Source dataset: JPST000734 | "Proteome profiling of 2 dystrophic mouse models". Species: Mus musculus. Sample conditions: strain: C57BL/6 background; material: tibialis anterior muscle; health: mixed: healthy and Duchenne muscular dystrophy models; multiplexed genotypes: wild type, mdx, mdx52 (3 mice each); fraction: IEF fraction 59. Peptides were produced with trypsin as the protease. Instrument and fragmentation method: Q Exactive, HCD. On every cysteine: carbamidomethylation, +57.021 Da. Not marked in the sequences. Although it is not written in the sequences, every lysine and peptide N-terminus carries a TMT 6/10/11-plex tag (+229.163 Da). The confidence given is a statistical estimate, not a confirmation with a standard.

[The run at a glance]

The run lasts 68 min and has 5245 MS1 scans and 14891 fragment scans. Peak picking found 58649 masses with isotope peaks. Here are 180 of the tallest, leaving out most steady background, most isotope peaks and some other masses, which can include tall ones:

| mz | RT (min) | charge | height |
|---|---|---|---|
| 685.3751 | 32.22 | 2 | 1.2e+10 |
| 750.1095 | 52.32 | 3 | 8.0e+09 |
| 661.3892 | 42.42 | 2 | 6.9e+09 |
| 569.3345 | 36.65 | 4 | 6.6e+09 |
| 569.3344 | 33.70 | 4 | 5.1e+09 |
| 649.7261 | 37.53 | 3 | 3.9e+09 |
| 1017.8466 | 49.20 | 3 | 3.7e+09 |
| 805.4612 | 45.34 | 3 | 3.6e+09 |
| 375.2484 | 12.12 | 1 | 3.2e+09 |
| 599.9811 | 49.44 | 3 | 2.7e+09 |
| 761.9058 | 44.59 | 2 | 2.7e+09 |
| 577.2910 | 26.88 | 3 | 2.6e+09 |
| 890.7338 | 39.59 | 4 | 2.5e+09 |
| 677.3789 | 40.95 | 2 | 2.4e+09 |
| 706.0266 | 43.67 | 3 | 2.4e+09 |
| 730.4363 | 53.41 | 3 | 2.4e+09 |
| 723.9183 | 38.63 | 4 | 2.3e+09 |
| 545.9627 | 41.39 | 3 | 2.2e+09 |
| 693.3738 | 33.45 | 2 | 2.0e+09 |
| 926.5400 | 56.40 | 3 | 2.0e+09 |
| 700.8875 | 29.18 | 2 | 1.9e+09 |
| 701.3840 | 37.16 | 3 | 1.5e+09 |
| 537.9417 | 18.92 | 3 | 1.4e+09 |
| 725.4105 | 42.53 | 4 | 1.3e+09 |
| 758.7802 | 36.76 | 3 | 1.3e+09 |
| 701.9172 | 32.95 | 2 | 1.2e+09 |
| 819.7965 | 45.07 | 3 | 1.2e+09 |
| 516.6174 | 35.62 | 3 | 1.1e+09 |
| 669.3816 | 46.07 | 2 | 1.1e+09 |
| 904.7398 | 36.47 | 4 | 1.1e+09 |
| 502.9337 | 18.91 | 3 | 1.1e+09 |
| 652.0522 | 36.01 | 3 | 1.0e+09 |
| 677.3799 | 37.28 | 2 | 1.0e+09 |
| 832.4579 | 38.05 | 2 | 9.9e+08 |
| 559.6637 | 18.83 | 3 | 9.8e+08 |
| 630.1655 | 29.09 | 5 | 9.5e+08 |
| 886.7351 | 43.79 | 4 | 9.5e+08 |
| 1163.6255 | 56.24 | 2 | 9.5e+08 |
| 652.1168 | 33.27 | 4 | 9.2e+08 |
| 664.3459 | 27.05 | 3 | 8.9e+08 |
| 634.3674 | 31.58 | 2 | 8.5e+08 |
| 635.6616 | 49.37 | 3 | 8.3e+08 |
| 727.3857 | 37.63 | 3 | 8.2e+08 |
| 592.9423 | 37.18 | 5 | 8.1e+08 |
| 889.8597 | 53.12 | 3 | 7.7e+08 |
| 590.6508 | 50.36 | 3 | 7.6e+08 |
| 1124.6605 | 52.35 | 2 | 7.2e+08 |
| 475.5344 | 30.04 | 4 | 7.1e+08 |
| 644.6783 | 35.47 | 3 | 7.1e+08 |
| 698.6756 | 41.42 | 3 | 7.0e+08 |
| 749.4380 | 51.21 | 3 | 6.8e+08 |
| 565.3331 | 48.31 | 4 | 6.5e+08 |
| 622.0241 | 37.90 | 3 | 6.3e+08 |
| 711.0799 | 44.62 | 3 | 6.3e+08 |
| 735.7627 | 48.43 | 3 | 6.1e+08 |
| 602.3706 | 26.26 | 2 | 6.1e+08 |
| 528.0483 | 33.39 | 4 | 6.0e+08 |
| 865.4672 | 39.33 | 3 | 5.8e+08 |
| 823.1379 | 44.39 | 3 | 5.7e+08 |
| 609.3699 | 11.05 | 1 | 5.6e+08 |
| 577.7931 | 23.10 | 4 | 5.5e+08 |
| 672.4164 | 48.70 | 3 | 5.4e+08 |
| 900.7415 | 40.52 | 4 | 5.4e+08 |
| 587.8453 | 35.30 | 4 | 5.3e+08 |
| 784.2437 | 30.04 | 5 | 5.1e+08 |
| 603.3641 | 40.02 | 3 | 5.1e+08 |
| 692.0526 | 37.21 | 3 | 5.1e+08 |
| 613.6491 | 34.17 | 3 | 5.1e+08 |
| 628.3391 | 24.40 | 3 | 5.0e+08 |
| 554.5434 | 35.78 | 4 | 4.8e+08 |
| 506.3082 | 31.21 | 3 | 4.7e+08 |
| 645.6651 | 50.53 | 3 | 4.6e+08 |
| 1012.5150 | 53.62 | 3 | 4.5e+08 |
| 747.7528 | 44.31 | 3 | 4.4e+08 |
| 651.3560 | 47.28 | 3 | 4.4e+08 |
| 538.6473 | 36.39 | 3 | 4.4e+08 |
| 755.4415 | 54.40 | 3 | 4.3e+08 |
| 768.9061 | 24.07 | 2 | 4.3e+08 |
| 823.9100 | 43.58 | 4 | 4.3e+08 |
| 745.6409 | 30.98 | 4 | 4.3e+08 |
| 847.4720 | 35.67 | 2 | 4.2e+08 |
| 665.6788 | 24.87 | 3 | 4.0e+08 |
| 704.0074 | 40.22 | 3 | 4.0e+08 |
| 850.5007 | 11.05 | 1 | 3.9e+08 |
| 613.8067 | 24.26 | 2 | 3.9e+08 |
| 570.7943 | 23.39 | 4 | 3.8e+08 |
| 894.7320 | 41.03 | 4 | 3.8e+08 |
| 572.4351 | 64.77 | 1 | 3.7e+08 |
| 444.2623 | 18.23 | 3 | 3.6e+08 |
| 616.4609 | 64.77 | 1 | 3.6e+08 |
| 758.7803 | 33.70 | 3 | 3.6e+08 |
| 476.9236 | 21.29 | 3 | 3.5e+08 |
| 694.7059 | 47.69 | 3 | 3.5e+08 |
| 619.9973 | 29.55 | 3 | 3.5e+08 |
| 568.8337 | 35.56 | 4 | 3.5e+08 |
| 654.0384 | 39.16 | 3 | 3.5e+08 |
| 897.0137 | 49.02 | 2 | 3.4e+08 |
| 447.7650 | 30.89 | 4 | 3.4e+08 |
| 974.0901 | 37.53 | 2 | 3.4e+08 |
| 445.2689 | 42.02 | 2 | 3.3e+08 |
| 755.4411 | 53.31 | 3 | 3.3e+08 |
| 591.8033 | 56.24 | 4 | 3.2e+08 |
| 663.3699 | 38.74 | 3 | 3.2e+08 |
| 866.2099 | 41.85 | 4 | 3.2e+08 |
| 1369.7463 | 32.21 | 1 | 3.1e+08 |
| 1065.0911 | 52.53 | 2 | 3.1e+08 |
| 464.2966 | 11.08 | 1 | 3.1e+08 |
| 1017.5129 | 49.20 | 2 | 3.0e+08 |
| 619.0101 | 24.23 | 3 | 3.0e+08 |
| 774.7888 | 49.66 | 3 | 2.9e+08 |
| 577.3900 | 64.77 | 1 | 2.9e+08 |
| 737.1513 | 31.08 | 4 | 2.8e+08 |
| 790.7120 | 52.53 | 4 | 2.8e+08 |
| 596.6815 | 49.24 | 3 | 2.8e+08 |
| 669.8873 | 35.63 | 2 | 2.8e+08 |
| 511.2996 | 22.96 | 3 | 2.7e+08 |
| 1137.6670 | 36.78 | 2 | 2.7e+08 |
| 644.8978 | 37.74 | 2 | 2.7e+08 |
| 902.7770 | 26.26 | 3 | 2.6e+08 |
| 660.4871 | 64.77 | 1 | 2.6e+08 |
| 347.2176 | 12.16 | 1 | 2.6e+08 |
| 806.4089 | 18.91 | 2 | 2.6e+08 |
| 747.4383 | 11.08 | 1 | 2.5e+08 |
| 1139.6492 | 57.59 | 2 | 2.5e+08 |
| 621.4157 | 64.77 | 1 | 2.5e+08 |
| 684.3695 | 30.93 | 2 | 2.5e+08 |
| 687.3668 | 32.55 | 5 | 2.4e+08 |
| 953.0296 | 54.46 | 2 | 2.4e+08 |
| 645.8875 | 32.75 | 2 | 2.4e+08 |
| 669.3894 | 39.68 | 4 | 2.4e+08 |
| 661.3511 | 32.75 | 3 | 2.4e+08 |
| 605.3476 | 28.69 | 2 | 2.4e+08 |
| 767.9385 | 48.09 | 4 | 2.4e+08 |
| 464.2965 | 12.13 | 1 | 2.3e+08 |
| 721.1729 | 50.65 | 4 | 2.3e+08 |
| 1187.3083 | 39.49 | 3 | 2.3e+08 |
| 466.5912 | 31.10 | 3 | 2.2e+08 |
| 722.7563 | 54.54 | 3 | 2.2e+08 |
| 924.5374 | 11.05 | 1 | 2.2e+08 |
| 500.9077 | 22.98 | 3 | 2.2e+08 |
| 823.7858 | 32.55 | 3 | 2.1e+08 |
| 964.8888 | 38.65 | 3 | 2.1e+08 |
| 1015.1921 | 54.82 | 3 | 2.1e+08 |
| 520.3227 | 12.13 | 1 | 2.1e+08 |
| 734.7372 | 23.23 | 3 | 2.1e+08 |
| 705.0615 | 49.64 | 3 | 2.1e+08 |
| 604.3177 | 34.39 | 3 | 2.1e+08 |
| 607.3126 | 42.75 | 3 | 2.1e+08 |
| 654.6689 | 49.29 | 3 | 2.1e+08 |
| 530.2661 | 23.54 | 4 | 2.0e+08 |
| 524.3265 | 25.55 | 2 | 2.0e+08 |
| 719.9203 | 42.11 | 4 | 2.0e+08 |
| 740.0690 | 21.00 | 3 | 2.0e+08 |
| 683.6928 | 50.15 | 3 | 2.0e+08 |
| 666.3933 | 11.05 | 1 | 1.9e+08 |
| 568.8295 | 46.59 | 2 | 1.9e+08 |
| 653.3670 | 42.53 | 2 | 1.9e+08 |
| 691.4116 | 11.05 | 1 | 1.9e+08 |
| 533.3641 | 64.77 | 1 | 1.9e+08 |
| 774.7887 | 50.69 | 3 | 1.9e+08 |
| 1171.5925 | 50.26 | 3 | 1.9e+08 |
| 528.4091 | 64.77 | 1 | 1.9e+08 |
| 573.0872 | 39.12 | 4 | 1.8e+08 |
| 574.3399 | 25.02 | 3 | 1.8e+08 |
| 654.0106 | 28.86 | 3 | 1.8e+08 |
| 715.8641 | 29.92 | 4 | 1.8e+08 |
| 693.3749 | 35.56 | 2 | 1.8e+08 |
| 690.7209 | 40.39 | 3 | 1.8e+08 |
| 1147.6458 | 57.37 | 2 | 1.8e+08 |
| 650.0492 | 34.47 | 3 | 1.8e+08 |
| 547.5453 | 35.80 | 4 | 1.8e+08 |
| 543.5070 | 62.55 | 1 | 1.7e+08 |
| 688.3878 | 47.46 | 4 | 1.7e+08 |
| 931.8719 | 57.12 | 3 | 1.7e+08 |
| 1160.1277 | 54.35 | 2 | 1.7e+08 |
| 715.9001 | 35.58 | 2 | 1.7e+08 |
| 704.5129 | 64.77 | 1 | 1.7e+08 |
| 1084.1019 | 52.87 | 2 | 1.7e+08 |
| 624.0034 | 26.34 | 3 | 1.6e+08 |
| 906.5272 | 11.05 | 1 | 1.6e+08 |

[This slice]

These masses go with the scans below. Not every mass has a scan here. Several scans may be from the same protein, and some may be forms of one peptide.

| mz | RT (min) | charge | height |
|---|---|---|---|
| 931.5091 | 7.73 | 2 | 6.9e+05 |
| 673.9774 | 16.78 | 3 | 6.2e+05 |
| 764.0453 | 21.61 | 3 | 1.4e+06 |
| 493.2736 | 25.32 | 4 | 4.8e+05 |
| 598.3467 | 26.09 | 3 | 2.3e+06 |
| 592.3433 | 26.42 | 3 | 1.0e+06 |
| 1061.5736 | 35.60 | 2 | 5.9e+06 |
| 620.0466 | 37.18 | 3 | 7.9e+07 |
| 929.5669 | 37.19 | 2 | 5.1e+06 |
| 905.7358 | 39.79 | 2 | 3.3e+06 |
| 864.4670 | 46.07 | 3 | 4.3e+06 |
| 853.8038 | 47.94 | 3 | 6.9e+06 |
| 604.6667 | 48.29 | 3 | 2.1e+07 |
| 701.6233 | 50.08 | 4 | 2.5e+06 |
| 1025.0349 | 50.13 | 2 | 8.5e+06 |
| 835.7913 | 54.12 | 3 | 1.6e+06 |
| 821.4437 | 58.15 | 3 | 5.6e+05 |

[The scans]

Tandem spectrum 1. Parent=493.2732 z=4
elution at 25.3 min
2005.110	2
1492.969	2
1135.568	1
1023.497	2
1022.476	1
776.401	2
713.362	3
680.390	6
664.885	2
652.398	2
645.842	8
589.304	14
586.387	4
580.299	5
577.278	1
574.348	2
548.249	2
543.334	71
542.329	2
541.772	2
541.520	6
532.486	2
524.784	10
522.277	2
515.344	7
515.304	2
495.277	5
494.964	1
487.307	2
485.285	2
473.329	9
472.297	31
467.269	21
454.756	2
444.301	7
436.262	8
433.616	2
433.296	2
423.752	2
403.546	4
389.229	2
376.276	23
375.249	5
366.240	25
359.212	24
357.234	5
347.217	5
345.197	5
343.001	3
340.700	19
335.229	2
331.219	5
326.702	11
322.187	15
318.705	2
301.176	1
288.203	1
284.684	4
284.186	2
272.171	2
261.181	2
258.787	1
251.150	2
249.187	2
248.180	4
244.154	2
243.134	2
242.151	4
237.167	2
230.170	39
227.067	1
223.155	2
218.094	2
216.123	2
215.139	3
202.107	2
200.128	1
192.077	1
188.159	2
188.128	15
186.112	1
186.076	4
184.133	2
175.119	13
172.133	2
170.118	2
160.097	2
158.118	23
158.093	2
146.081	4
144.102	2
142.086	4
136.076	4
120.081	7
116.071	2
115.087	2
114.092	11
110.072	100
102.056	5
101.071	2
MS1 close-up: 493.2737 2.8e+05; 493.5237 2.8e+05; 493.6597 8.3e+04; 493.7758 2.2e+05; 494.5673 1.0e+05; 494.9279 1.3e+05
Call: ELAHLEDSDQARK (confidence 0.99)
Fragment matches: {"y1": 376.276, "y4^2": 366.240, "y5^2": 423.752, "y6^2": 467.269, "y7^2": 524.784, "y8^2": 589.304, "y9^2": 645.842, "b1": 359.212, "b2": 472.297, "b3": 543.334, "b4": 680.390, "b4^2": 340.700, "y3-NH3": 586.387, "y8-H2O^2": 580.299, "a1": 331.219, "a2": 444.301, "a3": 515.344, "a4": 652.398, "internal-LE-CO": 215.139, "internal-HL-CO": 223.155, "internal-LE": 243.134, "internal-HL": 251.150, "internal-LAH": 322.187, "imm(Q)": 101.071, "imm(E)": 102.056, "imm(H)": 110.072, "cleaved tag": 230.170}

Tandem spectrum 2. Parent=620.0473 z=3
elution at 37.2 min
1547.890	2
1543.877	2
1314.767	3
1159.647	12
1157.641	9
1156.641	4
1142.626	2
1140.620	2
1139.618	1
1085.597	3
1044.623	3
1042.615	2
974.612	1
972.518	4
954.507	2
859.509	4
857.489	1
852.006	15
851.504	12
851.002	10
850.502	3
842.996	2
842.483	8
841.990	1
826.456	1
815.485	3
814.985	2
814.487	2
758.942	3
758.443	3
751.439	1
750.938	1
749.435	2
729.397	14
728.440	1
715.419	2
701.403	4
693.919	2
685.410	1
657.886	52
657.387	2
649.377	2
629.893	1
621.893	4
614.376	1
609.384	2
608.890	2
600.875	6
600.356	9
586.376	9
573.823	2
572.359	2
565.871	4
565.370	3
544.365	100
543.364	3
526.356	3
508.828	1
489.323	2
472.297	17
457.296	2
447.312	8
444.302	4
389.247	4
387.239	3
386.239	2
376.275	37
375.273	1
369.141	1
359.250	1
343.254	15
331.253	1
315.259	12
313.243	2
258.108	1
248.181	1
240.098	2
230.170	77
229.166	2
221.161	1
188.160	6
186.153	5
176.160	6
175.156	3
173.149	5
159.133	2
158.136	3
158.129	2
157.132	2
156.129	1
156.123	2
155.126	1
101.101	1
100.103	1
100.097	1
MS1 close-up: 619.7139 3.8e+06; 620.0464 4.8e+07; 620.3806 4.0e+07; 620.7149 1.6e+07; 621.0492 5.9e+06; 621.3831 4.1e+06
Call: LEQELKDPAK (confidence 0.99)
Fragment matches: {"y1": 376.275, "y2": 447.312, "y3": 544.365, "y5^2": 508.828, "y6^2": 565.370, "y7^2": 629.893, "y8^2": 693.919, "y9^2": 758.443, "b1": 343.254, "b2": 472.297, "b3": 600.356, "b4": 729.397, "b5": 842.483, "b7": 1314.767, "b7^2": 657.886, "y1-NH3": 359.250, "y3-H2O": 526.356, "y8-NH3^2": 685.410, "y9-H2O^2": 749.435, "b7-NH3^2": 649.377, "a1": 315.259, "a2": 444.302, "a3": 572.359, "a4": 701.403, "a5": 814.487, "prec-NH3^3": 614.376, "internal-EQ-H2O": 240.098, "internal-EQ": 258.108, "internal-LKD": 586.376, "internal-ELKD": 715.419, "cleaved tag": 230.170, "y6^2 13C": 565.871, "y9^2 13C": 758.942}

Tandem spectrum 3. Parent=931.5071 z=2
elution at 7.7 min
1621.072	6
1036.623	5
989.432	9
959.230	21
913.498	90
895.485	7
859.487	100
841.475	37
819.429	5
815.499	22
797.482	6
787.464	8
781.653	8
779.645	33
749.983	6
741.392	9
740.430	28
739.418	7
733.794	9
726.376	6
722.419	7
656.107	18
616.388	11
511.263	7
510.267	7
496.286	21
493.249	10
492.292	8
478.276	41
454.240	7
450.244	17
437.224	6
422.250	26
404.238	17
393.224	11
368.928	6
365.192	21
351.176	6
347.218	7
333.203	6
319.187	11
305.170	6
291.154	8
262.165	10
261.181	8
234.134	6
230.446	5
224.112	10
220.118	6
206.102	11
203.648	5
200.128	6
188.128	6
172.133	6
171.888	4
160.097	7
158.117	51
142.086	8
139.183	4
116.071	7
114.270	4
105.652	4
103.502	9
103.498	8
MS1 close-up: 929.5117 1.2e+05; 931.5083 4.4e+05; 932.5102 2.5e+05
Call: unknown

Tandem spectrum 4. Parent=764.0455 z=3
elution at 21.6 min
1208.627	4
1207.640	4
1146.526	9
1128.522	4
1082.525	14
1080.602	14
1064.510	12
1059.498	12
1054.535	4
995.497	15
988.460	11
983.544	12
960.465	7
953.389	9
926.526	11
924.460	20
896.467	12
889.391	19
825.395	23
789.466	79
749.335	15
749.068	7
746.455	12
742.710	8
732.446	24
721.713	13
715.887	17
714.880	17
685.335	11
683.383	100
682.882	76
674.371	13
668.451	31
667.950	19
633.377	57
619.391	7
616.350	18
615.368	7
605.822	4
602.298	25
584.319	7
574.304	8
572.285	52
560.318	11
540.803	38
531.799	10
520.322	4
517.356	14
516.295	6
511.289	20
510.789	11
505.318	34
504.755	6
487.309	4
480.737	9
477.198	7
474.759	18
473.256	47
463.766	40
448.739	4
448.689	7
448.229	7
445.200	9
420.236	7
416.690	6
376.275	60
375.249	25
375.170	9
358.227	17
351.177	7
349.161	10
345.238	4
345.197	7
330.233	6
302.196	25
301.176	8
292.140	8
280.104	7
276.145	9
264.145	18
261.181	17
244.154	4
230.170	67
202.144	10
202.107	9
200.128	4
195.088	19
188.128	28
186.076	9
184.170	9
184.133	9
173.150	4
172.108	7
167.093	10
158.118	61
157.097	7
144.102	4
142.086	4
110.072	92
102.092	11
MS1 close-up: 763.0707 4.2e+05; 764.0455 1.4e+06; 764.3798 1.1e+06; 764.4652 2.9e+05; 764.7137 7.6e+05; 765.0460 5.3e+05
Call: QDEM(+15.99)M(+15.99)GVASPGHGVQEK (confidence 0.99)
Fragment matches: {"y1": 376.275, "y2": 505.318, "y3": 633.377, "y4": 732.446, "y5": 789.466, "y6": 926.526, "y6^2": 463.766, "y7": 983.544, "y8": 1080.602, "y8^2": 540.803, "y9^2": 584.319, "b1": 358.227, "b2": 473.256, "b3": 602.298, "b4": 749.335, "b6": 953.389, "y2-H2O": 487.309, "y2-H2O^2": 244.154, "y3-H2O": 615.368, "y3-NH3": 616.350, "y8-H2O^2": 531.799, "b4-CH4SO": 685.335, "b6-CH4SO": 889.391, "b7-CH4SO": 988.460, "b8-CH4SO": 1059.498, "b9-CH4SO": 1146.526, "a1": 330.233, "a3": 574.304, "prec-CH4SO^3": 742.710, "internal-PGH": 292.140, "internal-PGHG": 349.161, "internal-GHGV": 351.177, "internal-M(+15.99)GVA": 375.170, "internal-PGHGV": 448.229, "imm(H)": 110.072, "cleaved tag": 230.170}

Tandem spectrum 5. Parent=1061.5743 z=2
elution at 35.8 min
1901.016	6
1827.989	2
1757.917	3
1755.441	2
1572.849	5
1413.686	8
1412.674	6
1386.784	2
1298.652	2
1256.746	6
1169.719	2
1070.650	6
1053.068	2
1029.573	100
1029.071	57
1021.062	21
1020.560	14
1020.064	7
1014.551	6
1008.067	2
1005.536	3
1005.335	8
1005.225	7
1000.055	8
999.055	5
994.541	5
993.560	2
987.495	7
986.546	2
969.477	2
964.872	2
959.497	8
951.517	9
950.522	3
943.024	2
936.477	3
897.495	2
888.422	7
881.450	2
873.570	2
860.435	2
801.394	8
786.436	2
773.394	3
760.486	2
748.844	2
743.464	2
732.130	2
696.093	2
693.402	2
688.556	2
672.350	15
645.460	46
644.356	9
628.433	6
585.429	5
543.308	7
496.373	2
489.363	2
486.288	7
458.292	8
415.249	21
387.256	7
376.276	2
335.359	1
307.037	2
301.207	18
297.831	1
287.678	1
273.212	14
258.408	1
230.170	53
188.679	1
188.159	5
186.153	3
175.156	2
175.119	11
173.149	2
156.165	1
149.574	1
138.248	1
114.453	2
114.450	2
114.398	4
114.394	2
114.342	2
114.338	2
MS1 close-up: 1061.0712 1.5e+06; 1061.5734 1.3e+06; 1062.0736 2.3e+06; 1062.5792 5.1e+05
Call: ANAGEESVM(+15.99)NLDKLR selected as M+1 (confidence 0.99)
Fragment matches: {"y1": 175.119, "y3": 645.460, "y4": 760.486, "y5": 873.570, "b1": 301.207, "b2": 415.249, "b3": 486.288, "b4": 543.308, "b5": 672.350, "b6": 801.394, "b7": 888.422, "b8": 987.495, "y3-NH3": 628.433, "y4-NH3": 743.464, "y7-CH4SO": 1070.650, "y8-CH4SO": 1169.719, "y9-CH4SO": 1256.746, "b8-H2O": 969.477, "b12-CH4SO": 1412.674, "a1": 273.212, "a2": 387.256, "a3": 458.292, "a5": 644.356, "a6": 773.394, "a7": 860.435, "a8": 959.497, "prec-CH4SO^2": 1029.071, "cleaved tag": 230.170, "prec-CH4SO^2 13C": 1029.573, "b12-CH4SO 13C": 1413.686}

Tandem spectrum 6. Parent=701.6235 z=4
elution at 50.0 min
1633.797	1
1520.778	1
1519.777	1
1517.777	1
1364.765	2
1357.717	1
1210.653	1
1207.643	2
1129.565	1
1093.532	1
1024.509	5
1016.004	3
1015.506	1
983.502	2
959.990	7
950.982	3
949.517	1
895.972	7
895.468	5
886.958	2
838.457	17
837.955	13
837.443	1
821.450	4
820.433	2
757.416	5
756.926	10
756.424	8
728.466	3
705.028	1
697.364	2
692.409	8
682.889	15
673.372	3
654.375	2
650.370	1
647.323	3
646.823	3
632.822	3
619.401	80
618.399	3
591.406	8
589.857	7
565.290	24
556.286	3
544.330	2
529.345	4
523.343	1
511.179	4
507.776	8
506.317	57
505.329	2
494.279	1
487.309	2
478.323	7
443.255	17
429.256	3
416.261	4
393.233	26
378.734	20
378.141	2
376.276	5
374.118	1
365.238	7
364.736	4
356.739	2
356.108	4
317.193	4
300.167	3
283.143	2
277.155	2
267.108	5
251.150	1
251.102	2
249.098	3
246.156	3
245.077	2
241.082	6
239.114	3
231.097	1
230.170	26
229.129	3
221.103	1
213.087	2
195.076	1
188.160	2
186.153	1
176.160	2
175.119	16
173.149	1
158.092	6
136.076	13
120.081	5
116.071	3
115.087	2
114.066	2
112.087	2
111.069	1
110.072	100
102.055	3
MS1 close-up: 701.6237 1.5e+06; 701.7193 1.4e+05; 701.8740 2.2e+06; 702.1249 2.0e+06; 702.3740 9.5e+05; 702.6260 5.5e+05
Call: YLLHEEDYFGEKEYLVAAR (confidence 0.99)
Fragment matches: {"y1": 175.119, "y2": 246.156, "y3": 317.193, "y4": 416.261, "y5": 529.345, "y6": 692.409, "y7": 821.450, "y8^2": 589.857, "y9^2": 654.375, "y10": 1364.765, "y10^2": 682.889, "y11^2": 756.424, "y12^2": 837.955, "y13^2": 895.468, "y14^2": 959.990, "y15^2": 1024.509, "b1": 393.233, "b2": 506.317, "b3": 619.401, "b4^2": 378.734, "b5^2": 443.255, "b6^2": 507.776, "b7": 1129.565, "b7^2": 565.290, "b8^2": 646.823, "y1-NH3": 158.092, "y2-NH3": 229.129, "y3-NH3": 300.167, "y13-NH3^2": 886.958, "y14-H2O^2": 950.982, "y15-H2O^2": 1015.506, "y15-NH3^2": 1016.004, "b7-H2O^2": 556.286, "b12-NH3^2": 983.502, "a1": 365.238, "a2": 478.323, "a3": 591.406, "prec-NH3^4": 697.364, "internal-HE-CO": 239.114, "internal-ED": 245.077, "internal-HE-H2O": 249.098, "internal-LH": 251.150, "internal-HE": 267.108, "internal-YL": 277.155, "internal-EED-H2O": 356.108, "internal-EED": 374.118, "internal-EK": 487.309, "internal-HEED": 511.179, "internal-GEK": 544.330, "internal-KEY": 650.370, "internal-GEKE": 673.372, "imm(E)": 102.055, "imm(H)": 110.072, "imm(R-NH3)": 112.087, "imm(F)": 120.081, "imm(Y)": 136.076, "cleaved tag": 230.170, "b8^2 13C": 647.323, "y11^2 13C": 756.926, "y12^2 13C": 838.457, "y13^2 13C": 895.972}

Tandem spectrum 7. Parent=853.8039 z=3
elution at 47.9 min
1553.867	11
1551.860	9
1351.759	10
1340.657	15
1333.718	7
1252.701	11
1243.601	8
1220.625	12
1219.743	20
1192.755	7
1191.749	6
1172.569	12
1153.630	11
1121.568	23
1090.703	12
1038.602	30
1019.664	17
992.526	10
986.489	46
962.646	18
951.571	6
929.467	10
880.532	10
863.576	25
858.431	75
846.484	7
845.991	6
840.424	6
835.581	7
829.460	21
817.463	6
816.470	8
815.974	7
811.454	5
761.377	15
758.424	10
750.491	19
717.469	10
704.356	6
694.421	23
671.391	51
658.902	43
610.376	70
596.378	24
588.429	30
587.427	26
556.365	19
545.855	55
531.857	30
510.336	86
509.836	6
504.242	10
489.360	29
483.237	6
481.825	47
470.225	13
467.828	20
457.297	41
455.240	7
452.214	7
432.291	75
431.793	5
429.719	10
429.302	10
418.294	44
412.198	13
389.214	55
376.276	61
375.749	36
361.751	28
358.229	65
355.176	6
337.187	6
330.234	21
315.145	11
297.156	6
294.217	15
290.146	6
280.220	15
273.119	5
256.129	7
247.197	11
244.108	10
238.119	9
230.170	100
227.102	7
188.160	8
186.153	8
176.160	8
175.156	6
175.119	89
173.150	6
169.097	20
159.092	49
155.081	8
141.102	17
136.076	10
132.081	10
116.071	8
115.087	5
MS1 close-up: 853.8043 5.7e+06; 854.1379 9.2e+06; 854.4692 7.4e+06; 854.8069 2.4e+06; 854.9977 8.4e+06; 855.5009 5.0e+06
Call: KYLVGAEPAWGAPGTVDVDR (confidence 0.99)
Fragment matches: {"y1": 175.119, "y2": 290.146, "y3": 389.214, "y4": 504.242, "y6": 704.356, "y7": 761.377, "y8": 858.431, "y8^2": 429.719, "y9": 929.467, "y10": 986.489, "y11": 1172.569, "y12": 1243.601, "y13": 1340.657, "b1": 587.427, "b1^2": 294.217, "b2": 750.491, "b2^2": 375.749, "b3": 863.576, "b3^2": 432.291, "b4": 962.646, "b4^2": 481.825, "b5": 1019.664, "b5^2": 510.336, "b6": 1090.703, "b6^2": 545.855, "b7": 1219.743, "b7^2": 610.376, "b8^2": 658.902, "b9^2": 694.421, "b11^2": 815.974, "y2-NH3": 273.119, "y4-NH3^2": 244.108, "y8-H2O": 840.424, "a3": 835.581, "a7": 1191.749, "internal-PA-CO": 141.102, "internal-PG": 155.081, "internal-PA": 169.097, "internal-EP": 227.102, "internal-PGT-H2O": 238.119, "internal-PGT": 256.129, "internal-AWG": 315.145, "internal-PAW": 355.176, "internal-PAWG": 412.198, "internal-PGTVD": 470.225, "internal-PAWGA": 483.237, "imm(Y)": 136.076, "imm(W)": 159.092, "cleaved tag": 230.170, "b11^2 13C": 816.470, "a7 13C": 1192.755}

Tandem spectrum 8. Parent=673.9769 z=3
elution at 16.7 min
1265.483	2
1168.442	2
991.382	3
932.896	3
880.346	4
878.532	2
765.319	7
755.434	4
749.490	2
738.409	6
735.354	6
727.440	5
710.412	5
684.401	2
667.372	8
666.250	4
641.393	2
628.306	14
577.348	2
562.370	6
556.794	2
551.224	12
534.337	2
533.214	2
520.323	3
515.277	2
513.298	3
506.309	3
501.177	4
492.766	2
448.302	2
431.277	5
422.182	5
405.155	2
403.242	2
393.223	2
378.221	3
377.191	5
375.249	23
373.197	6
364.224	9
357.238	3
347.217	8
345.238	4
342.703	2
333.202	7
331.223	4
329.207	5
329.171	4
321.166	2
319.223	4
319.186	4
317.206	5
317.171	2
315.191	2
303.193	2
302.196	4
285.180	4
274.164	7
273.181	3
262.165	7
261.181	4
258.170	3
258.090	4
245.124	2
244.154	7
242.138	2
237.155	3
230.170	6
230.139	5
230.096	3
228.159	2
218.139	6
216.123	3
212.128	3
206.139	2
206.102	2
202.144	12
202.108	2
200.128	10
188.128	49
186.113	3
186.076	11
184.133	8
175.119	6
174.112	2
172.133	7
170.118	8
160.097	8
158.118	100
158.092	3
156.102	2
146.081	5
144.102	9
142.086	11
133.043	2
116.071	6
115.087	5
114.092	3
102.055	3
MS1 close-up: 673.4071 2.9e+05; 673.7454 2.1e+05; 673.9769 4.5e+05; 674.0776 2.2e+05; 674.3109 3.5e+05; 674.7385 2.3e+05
Call: SRGPGAPCQDVDECSR (confidence 0.99)
Fragment matches: {"y1": 175.119, "y3": 422.182, "y4": 551.224, "y5": 666.250, "y6": 765.319, "y7": 880.346, "y9": 1168.442, "y10": 1265.483, "b1": 317.206, "b2^2": 237.155, "b5": 684.401, "b5^2": 342.703, "b6": 755.434, "b6^2": 378.221, "b10^2": 628.306, "b12^2": 735.354, "y1-NH3": 158.092, "y2-NH3": 245.124, "y3-NH3": 405.155, "y4-H2O": 533.214, "y8-NH3": 991.382, "b3-NH3": 513.298, "b5-NH3": 667.372, "b6-NH3": 738.409, "a6": 727.440, "imm(E)": 102.055, "imm(C(cam))": 133.043, "cleaved tag": 230.170}

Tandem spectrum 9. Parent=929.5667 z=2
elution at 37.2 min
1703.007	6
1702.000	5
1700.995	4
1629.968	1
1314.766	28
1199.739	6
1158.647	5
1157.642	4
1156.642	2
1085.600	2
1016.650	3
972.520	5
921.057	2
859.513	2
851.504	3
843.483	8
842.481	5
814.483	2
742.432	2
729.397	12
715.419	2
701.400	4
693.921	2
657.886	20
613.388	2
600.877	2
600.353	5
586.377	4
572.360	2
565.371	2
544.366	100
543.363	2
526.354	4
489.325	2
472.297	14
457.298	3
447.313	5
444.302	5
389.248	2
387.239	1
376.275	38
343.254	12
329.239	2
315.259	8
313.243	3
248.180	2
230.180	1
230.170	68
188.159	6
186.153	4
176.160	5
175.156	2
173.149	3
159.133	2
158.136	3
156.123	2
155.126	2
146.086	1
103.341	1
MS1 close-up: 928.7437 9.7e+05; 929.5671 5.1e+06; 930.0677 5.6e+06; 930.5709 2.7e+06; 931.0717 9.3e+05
Same neutral mass as scan 2, in a different charge state and at about the same time. Shared peaks include scan 2's b5, b7, b7^2, y1, y2, y3, y6^2 and y8^2.
Call: LEQELKDPAK (confidence 0.99)
Fragment matches: {"y1": 376.275, "y2": 447.313, "y3": 544.366, "y5": 1016.650, "y6^2": 565.371, "y8^2": 693.921, "b1": 343.254, "b2": 472.297, "b3": 600.353, "b4": 729.397, "b5": 842.481, "b6": 1199.739, "b7": 1314.766, "b7^2": 657.886, "y3-H2O": 526.354, "a1": 315.259, "a2": 444.302, "a3": 572.360, "a4": 701.400, "a5": 814.483, "prec-NH3^2": 921.057, "internal-LKD": 586.377, "internal-ELKD": 715.419, "cleaved tag": 230.170}

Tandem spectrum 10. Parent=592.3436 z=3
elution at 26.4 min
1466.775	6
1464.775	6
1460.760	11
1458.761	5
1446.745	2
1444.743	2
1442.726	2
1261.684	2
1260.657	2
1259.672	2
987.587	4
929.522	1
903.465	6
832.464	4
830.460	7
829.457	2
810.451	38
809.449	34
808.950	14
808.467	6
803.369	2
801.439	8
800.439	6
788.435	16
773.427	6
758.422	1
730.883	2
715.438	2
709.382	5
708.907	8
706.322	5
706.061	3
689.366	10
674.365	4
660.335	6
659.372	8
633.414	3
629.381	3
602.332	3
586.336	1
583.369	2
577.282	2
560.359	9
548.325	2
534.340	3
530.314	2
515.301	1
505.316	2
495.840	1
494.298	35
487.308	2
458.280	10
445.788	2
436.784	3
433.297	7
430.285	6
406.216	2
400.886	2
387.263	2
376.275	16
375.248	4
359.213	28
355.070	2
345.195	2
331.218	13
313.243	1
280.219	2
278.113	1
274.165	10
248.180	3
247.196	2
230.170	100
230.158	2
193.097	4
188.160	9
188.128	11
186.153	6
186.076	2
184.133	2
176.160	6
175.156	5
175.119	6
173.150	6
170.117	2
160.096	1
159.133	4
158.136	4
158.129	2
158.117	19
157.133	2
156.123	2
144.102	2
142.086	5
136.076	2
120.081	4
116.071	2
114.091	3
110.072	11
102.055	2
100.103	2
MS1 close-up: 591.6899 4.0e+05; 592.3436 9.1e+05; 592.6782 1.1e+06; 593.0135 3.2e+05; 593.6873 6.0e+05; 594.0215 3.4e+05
Call: EVGKDVSD(-18.01)EK (confidence 0.80); or EVGKDVS(-18.01)DEK (confidence 0.05)
Fragment matches under the best match: {"y1": 376.275, "y2": 505.316, "y3": 602.332, "y4": 689.366, "y5": 788.435, "y6": 903.465, "y8^2": 659.372, "y9^2": 708.907, "b1": 359.213, "b2": 458.280, "b3": 515.301, "b4^2": 436.784, "b5": 987.587, "b5^2": 494.298, "a1": 331.218, "a2": 430.285, "a3": 487.308, "prec-H2O^3": 586.336, "internal-GKD": 530.314, "internal-VGKD": 629.381, "imm(E)": 102.055, "cleaved tag": 230.170}

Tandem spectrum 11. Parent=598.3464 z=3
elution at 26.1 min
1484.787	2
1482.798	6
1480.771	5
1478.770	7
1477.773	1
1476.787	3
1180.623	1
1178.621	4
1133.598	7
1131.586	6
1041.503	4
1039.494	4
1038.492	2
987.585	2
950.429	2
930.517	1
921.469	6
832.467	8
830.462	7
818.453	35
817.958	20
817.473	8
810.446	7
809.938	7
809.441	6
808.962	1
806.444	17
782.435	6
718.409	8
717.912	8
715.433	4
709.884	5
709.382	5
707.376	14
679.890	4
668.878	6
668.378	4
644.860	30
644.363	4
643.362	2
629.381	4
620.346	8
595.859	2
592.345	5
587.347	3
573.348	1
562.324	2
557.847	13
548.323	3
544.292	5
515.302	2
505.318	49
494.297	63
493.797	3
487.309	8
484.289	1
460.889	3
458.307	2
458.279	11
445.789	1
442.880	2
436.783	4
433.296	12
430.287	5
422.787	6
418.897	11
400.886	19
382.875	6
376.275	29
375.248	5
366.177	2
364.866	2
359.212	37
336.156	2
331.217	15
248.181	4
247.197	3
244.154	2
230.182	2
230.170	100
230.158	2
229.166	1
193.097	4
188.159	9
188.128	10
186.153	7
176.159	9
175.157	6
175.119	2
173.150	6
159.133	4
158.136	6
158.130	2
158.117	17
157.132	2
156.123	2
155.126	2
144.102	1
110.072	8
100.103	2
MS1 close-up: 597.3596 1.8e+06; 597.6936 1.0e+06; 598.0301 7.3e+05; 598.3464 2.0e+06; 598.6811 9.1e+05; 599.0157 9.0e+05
Call: EVGKDVSDEK (confidence 0.99)
Fragment matches: {"y1": 376.275, "y2": 505.318, "y3": 620.346, "y4": 707.376, "y5": 806.444, "y6": 921.469, "y8^2": 668.378, "y9^2": 717.912, "b1": 359.212, "b2": 458.279, "b3": 515.302, "b4^2": 436.783, "b5": 987.585, "b5^2": 494.297, "b7^2": 587.347, "b8^2": 644.860, "b9^2": 709.382, "y2-H2O^2": 244.154, "a1": 331.217, "a2": 430.287, "a3": 487.309, "prec-H2O^3": 592.345, "internal-VGKD": 629.381, "cleaved tag": 230.170, "y8^2 13C": 668.878, "b9^2 13C": 709.884, "y9^2 13C": 718.409}

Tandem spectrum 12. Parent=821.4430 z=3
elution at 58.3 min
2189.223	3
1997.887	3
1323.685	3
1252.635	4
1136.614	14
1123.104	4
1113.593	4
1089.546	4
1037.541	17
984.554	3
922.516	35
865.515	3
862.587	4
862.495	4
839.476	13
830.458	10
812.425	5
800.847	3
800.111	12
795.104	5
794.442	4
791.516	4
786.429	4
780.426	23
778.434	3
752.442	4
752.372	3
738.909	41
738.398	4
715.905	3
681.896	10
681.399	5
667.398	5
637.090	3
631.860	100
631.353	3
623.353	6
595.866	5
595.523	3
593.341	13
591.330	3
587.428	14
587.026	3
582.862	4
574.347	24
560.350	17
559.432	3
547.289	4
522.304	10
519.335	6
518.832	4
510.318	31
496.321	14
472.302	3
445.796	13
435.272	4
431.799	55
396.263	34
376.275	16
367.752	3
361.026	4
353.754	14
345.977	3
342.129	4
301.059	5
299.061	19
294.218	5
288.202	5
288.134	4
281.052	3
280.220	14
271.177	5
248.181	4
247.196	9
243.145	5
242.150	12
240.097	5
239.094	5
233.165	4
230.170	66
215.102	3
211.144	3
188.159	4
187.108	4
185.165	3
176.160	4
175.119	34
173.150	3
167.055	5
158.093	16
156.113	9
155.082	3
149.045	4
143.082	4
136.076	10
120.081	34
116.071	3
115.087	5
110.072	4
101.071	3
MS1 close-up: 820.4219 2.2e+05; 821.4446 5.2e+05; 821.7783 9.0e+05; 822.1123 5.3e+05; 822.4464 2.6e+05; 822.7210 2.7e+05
Call: KFGVEQDVDM(+15.99)VFASFIR (confidence 0.99)
Fragment matches: {"y1": 175.119, "y2": 288.202, "y3": 435.272, "y4": 522.304, "y5": 593.341, "y7": 839.476, "b1": 587.428, "b1^2": 294.218, "b2^2": 367.752, "b3": 791.516, "b3^2": 396.263, "b4^2": 445.796, "b5^2": 510.318, "b6^2": 574.347, "b7^2": 631.860, "b8^2": 681.399, "b9^2": 738.909, "b10^2": 812.425, "y1-NH3": 158.093, "y2-NH3": 271.177, "y8-CH4SO": 922.516, "y9-CH4SO": 1037.541, "y10-CH4SO": 1136.614, "b7-NH3^2": 623.353, "a1": 559.432, "prec-CH4SO^3": 800.111, "internal-DV-CO": 187.108, "internal-DV": 215.102, "imm(Q)": 101.071, "imm(F)": 120.081, "cleaved tag": 230.170}

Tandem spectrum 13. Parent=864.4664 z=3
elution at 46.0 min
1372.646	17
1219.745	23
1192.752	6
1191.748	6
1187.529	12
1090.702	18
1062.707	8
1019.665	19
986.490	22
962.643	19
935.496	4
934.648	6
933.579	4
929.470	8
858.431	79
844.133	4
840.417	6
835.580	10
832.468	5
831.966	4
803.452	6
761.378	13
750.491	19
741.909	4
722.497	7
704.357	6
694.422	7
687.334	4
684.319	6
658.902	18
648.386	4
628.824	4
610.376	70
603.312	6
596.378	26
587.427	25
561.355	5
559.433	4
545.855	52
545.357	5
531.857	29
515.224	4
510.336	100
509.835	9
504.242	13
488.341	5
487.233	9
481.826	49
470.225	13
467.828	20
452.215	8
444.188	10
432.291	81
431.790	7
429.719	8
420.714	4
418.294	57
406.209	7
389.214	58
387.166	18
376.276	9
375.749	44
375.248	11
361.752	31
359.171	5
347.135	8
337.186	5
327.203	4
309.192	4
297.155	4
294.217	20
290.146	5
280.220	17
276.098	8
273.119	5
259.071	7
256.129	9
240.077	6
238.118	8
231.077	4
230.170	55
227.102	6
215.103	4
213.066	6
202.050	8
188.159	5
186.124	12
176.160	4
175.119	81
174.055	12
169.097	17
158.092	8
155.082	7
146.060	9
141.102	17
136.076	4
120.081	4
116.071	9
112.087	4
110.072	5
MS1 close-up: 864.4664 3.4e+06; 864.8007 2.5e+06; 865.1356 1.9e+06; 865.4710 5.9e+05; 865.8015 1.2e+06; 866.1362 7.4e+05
Against scan 7, the neutral mass is about 31.99 Da heavier. The peaks in common include that scan's y3, y4, y6, y7, y8, y8^2, y9 and y10. Moved by the same mass, divided by the ion's charge: that scan's b11^2 to 831.966, y13 to 1372.646.
Call: KYLVGAEPAW(+31.99)GAPGTVDVDR (confidence 0.90)
Fragment matches: {"y1": 175.119, "y2": 290.146, "y3": 389.214, "y4": 504.242, "y5": 603.312, "y6": 704.357, "y7": 761.378, "y8": 858.431, "y8^2": 429.719, "y9": 929.470, "y10": 986.490, "y13": 1372.646, "b1": 587.427, "b1^2": 294.217, "b2": 750.491, "b2^2": 375.749, "b3^2": 432.291, "b4": 962.643, "b4^2": 481.826, "b5": 1019.665, "b5^2": 510.336, "b6": 1090.702, "b6^2": 545.855, "b7": 1219.745, "b7^2": 610.376, "b8^2": 658.902, "b9^2": 694.422, "b10^2": 803.452, "b11^2": 831.966, "y1-NH3": 158.092, "y2-NH3": 273.119, "y6-NH3": 687.334, "y8-H2O": 840.417, "y8-H2O^2": 420.714, "y11-NH3": 1187.529, "a1": 559.433, "a2": 722.497, "a3": 835.580, "a4": 934.648, "a6": 1062.707, "a7": 1191.748, "internal-PA-CO": 141.102, "internal-PG": 155.082, "internal-PA": 169.097, "internal-VD": 215.103, "internal-EP": 227.102, "internal-PGT-H2O": 238.118, "internal-PGT": 256.129, "internal-W(+31.99)G": 276.098, "internal-AW(+31.99)G": 347.135, "internal-PAW(+31.99)": 387.166, "internal-PAW(+31.99)G": 444.188, "internal-PGTVD": 470.225, "internal-PAW(+31.99)GA": 515.224, "imm(R-NH3)": 112.087, "imm(Y)": 136.076, "cleaved tag": 230.170, "b11^2 13C": 832.468, "a7 13C": 1192.752}

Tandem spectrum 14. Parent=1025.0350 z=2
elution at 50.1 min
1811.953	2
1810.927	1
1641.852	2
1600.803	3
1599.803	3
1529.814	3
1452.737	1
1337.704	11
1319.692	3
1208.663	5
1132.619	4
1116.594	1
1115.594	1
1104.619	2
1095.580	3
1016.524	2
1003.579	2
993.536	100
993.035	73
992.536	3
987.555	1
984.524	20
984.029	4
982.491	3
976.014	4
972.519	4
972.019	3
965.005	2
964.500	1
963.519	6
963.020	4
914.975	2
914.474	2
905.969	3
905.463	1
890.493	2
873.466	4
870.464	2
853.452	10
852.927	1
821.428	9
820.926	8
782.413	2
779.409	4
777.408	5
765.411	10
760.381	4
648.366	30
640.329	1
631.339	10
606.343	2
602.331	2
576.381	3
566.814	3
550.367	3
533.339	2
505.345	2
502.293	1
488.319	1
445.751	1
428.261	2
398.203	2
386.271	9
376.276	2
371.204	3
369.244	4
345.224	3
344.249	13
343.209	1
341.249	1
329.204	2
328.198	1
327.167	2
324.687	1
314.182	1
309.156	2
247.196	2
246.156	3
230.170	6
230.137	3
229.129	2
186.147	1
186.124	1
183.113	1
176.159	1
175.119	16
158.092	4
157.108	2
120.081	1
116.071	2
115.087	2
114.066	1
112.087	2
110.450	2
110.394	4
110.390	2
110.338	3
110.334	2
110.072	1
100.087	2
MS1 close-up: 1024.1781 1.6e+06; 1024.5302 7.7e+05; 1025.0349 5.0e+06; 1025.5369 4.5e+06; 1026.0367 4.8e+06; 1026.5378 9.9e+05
Call: RFDEILEASD(-18.01)GIM(+15.99)VAR (confidence 0.60); or RFDEILEAS(-18.01)DGIM(+15.99)VAR (confidence 0.25)
Fragment matches under the best match: {"y1": 175.119, "y2": 246.156, "y3": 345.224, "b1": 386.271, "b2": 533.339, "b3": 648.366, "b4": 777.408, "b5": 890.493, "b6": 1003.579, "b7": 1132.619, "b8^2": 602.331, "b12^2": 779.409, "b13^2": 852.927, "y1-H2O": 157.108, "y1-NH3": 158.092, "y2-NH3": 229.129, "y3-NH3": 328.198, "y4-CH4SO": 428.261, "y8-CH4SO": 782.413, "y9-CH4SO": 853.452, "y10-CH4SO": 982.491, "y11-CH4SO": 1095.580, "y12-CH4SO": 1208.663, "y13-CH4SO": 1337.704, "y14-CH4SO": 1452.737, "y15-CH4SO": 1599.803, "b3-NH3": 631.339, "b4-NH3": 760.381, "b5-NH3": 873.466, "b7-NH3": 1115.594, "a2": 505.345, "a7": 1104.619, "prec-CH4SO^2": 993.035, "prec-NH3^2": 1016.524, "imm(R-NH3)": 112.087, "imm(F)": 120.081, "cleaved tag": 230.170, "prec-CH4SO^2 13C": 993.536, "b7-NH3 13C": 1116.594, "y15-CH4SO 13C": 1600.803}

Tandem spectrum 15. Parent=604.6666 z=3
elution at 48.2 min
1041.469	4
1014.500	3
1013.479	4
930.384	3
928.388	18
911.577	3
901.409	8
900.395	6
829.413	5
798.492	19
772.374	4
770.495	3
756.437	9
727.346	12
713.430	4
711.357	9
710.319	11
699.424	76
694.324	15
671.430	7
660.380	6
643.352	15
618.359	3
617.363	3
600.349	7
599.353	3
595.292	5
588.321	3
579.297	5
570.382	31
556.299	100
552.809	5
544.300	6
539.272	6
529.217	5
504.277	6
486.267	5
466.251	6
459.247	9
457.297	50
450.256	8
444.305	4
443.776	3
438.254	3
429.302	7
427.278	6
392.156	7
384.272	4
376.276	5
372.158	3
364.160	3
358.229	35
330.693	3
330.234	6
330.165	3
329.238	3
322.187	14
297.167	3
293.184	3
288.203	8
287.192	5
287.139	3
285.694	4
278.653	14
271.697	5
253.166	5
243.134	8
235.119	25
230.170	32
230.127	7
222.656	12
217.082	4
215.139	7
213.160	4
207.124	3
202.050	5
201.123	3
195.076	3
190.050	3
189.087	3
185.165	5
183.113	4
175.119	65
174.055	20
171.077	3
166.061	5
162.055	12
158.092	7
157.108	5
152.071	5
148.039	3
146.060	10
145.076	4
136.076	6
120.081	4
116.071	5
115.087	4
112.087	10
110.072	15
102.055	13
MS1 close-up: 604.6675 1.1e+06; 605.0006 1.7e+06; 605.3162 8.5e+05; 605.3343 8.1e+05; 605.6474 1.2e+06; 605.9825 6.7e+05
Call: QVIEVLETDPHFR (confidence 0.99)
Fragment matches: {"y1": 175.119, "y2": 322.187, "y3": 459.247, "y3^2": 230.127, "y4": 556.299, "y4^2": 278.653, "y6": 772.374, "y7": 901.409, "y8": 1014.500, "b1": 358.229, "b2": 457.297, "b3": 570.382, "b4": 699.424, "b5": 798.492, "b6": 911.577, "y1-H2O": 157.108, "y1-NH3": 158.092, "y4-NH3": 539.272, "a1": 330.234, "a2": 429.302, "a4": 671.430, "a5": 770.495, "internal-VI-CO": 185.165, "internal-TD-CO": 189.087, "internal-PH-CO": 207.124, "internal-VI": 213.160, "internal-IE-CO": 215.139, "internal-TD": 217.082, "internal-PH": 235.119, "internal-IE": 243.134, "imm(E)": 102.055, "imm(H)": 110.072, "imm(R-NH3)": 112.087, "imm(F)": 120.081, "cleaved tag": 230.170}

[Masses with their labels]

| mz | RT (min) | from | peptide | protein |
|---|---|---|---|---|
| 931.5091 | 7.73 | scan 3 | unassigned | - |
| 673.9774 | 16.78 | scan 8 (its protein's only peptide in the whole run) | SRGPGAPCQDVDECSR | Ltbp4 (rests on one peptide) |
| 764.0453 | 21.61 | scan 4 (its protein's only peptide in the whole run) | QDEM(+15.99)M(+15.99)GVASPGHGVQEK | Sp110 (rests on one peptide) |
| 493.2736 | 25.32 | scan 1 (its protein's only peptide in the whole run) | ELAHLEDSDQARK | Dip2a (rests on one peptide) |
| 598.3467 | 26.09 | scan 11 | EVGKDVSDEK | Cs |
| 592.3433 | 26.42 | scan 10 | EVGKDVSD(-18.01)EK (site uncertain) | Cs |
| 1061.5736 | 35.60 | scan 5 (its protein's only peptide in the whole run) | ANAGEESVM(+15.99)NLDKLR selected as M+1 | Sdha (rests on one peptide) |
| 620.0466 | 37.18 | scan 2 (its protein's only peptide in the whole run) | LEQELKDPAK | Dcun1d2 (rests on one peptide) |
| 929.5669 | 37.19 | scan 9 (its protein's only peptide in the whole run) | LEQELKDPAK | Dcun1d2 (rests on one peptide) |
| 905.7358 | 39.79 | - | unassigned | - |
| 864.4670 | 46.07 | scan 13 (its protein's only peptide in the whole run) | KYLVGAEPAW(+31.99)GAPGTVDVDR | Pmpca (rests on one peptide) |
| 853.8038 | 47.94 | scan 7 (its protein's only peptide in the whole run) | KYLVGAEPAWGAPGTVDVDR | Pmpca (rests on one peptide) |
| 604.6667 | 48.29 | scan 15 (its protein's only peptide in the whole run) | QVIEVLETDPHFR | Nucb2 (rests on one peptide) |
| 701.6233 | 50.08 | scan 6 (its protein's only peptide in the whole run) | YLLHEEDYFGEKEYLVAAR | Gnpat (rests on one peptide) |
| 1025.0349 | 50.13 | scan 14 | RFDEILEASD(-18.01)GIM(+15.99)VAR (site uncertain) | Pkm |
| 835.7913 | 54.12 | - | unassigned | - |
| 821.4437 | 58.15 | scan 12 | KFGVEQDVDM(+15.99)VFASFIR | Pkm |

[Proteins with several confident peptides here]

- Scans 12 and 14: 2 peptides of Pyruvate kinase PKM (Pkm, P52480). These scans cover residues 230-246 and 279-294 of its 531 residues.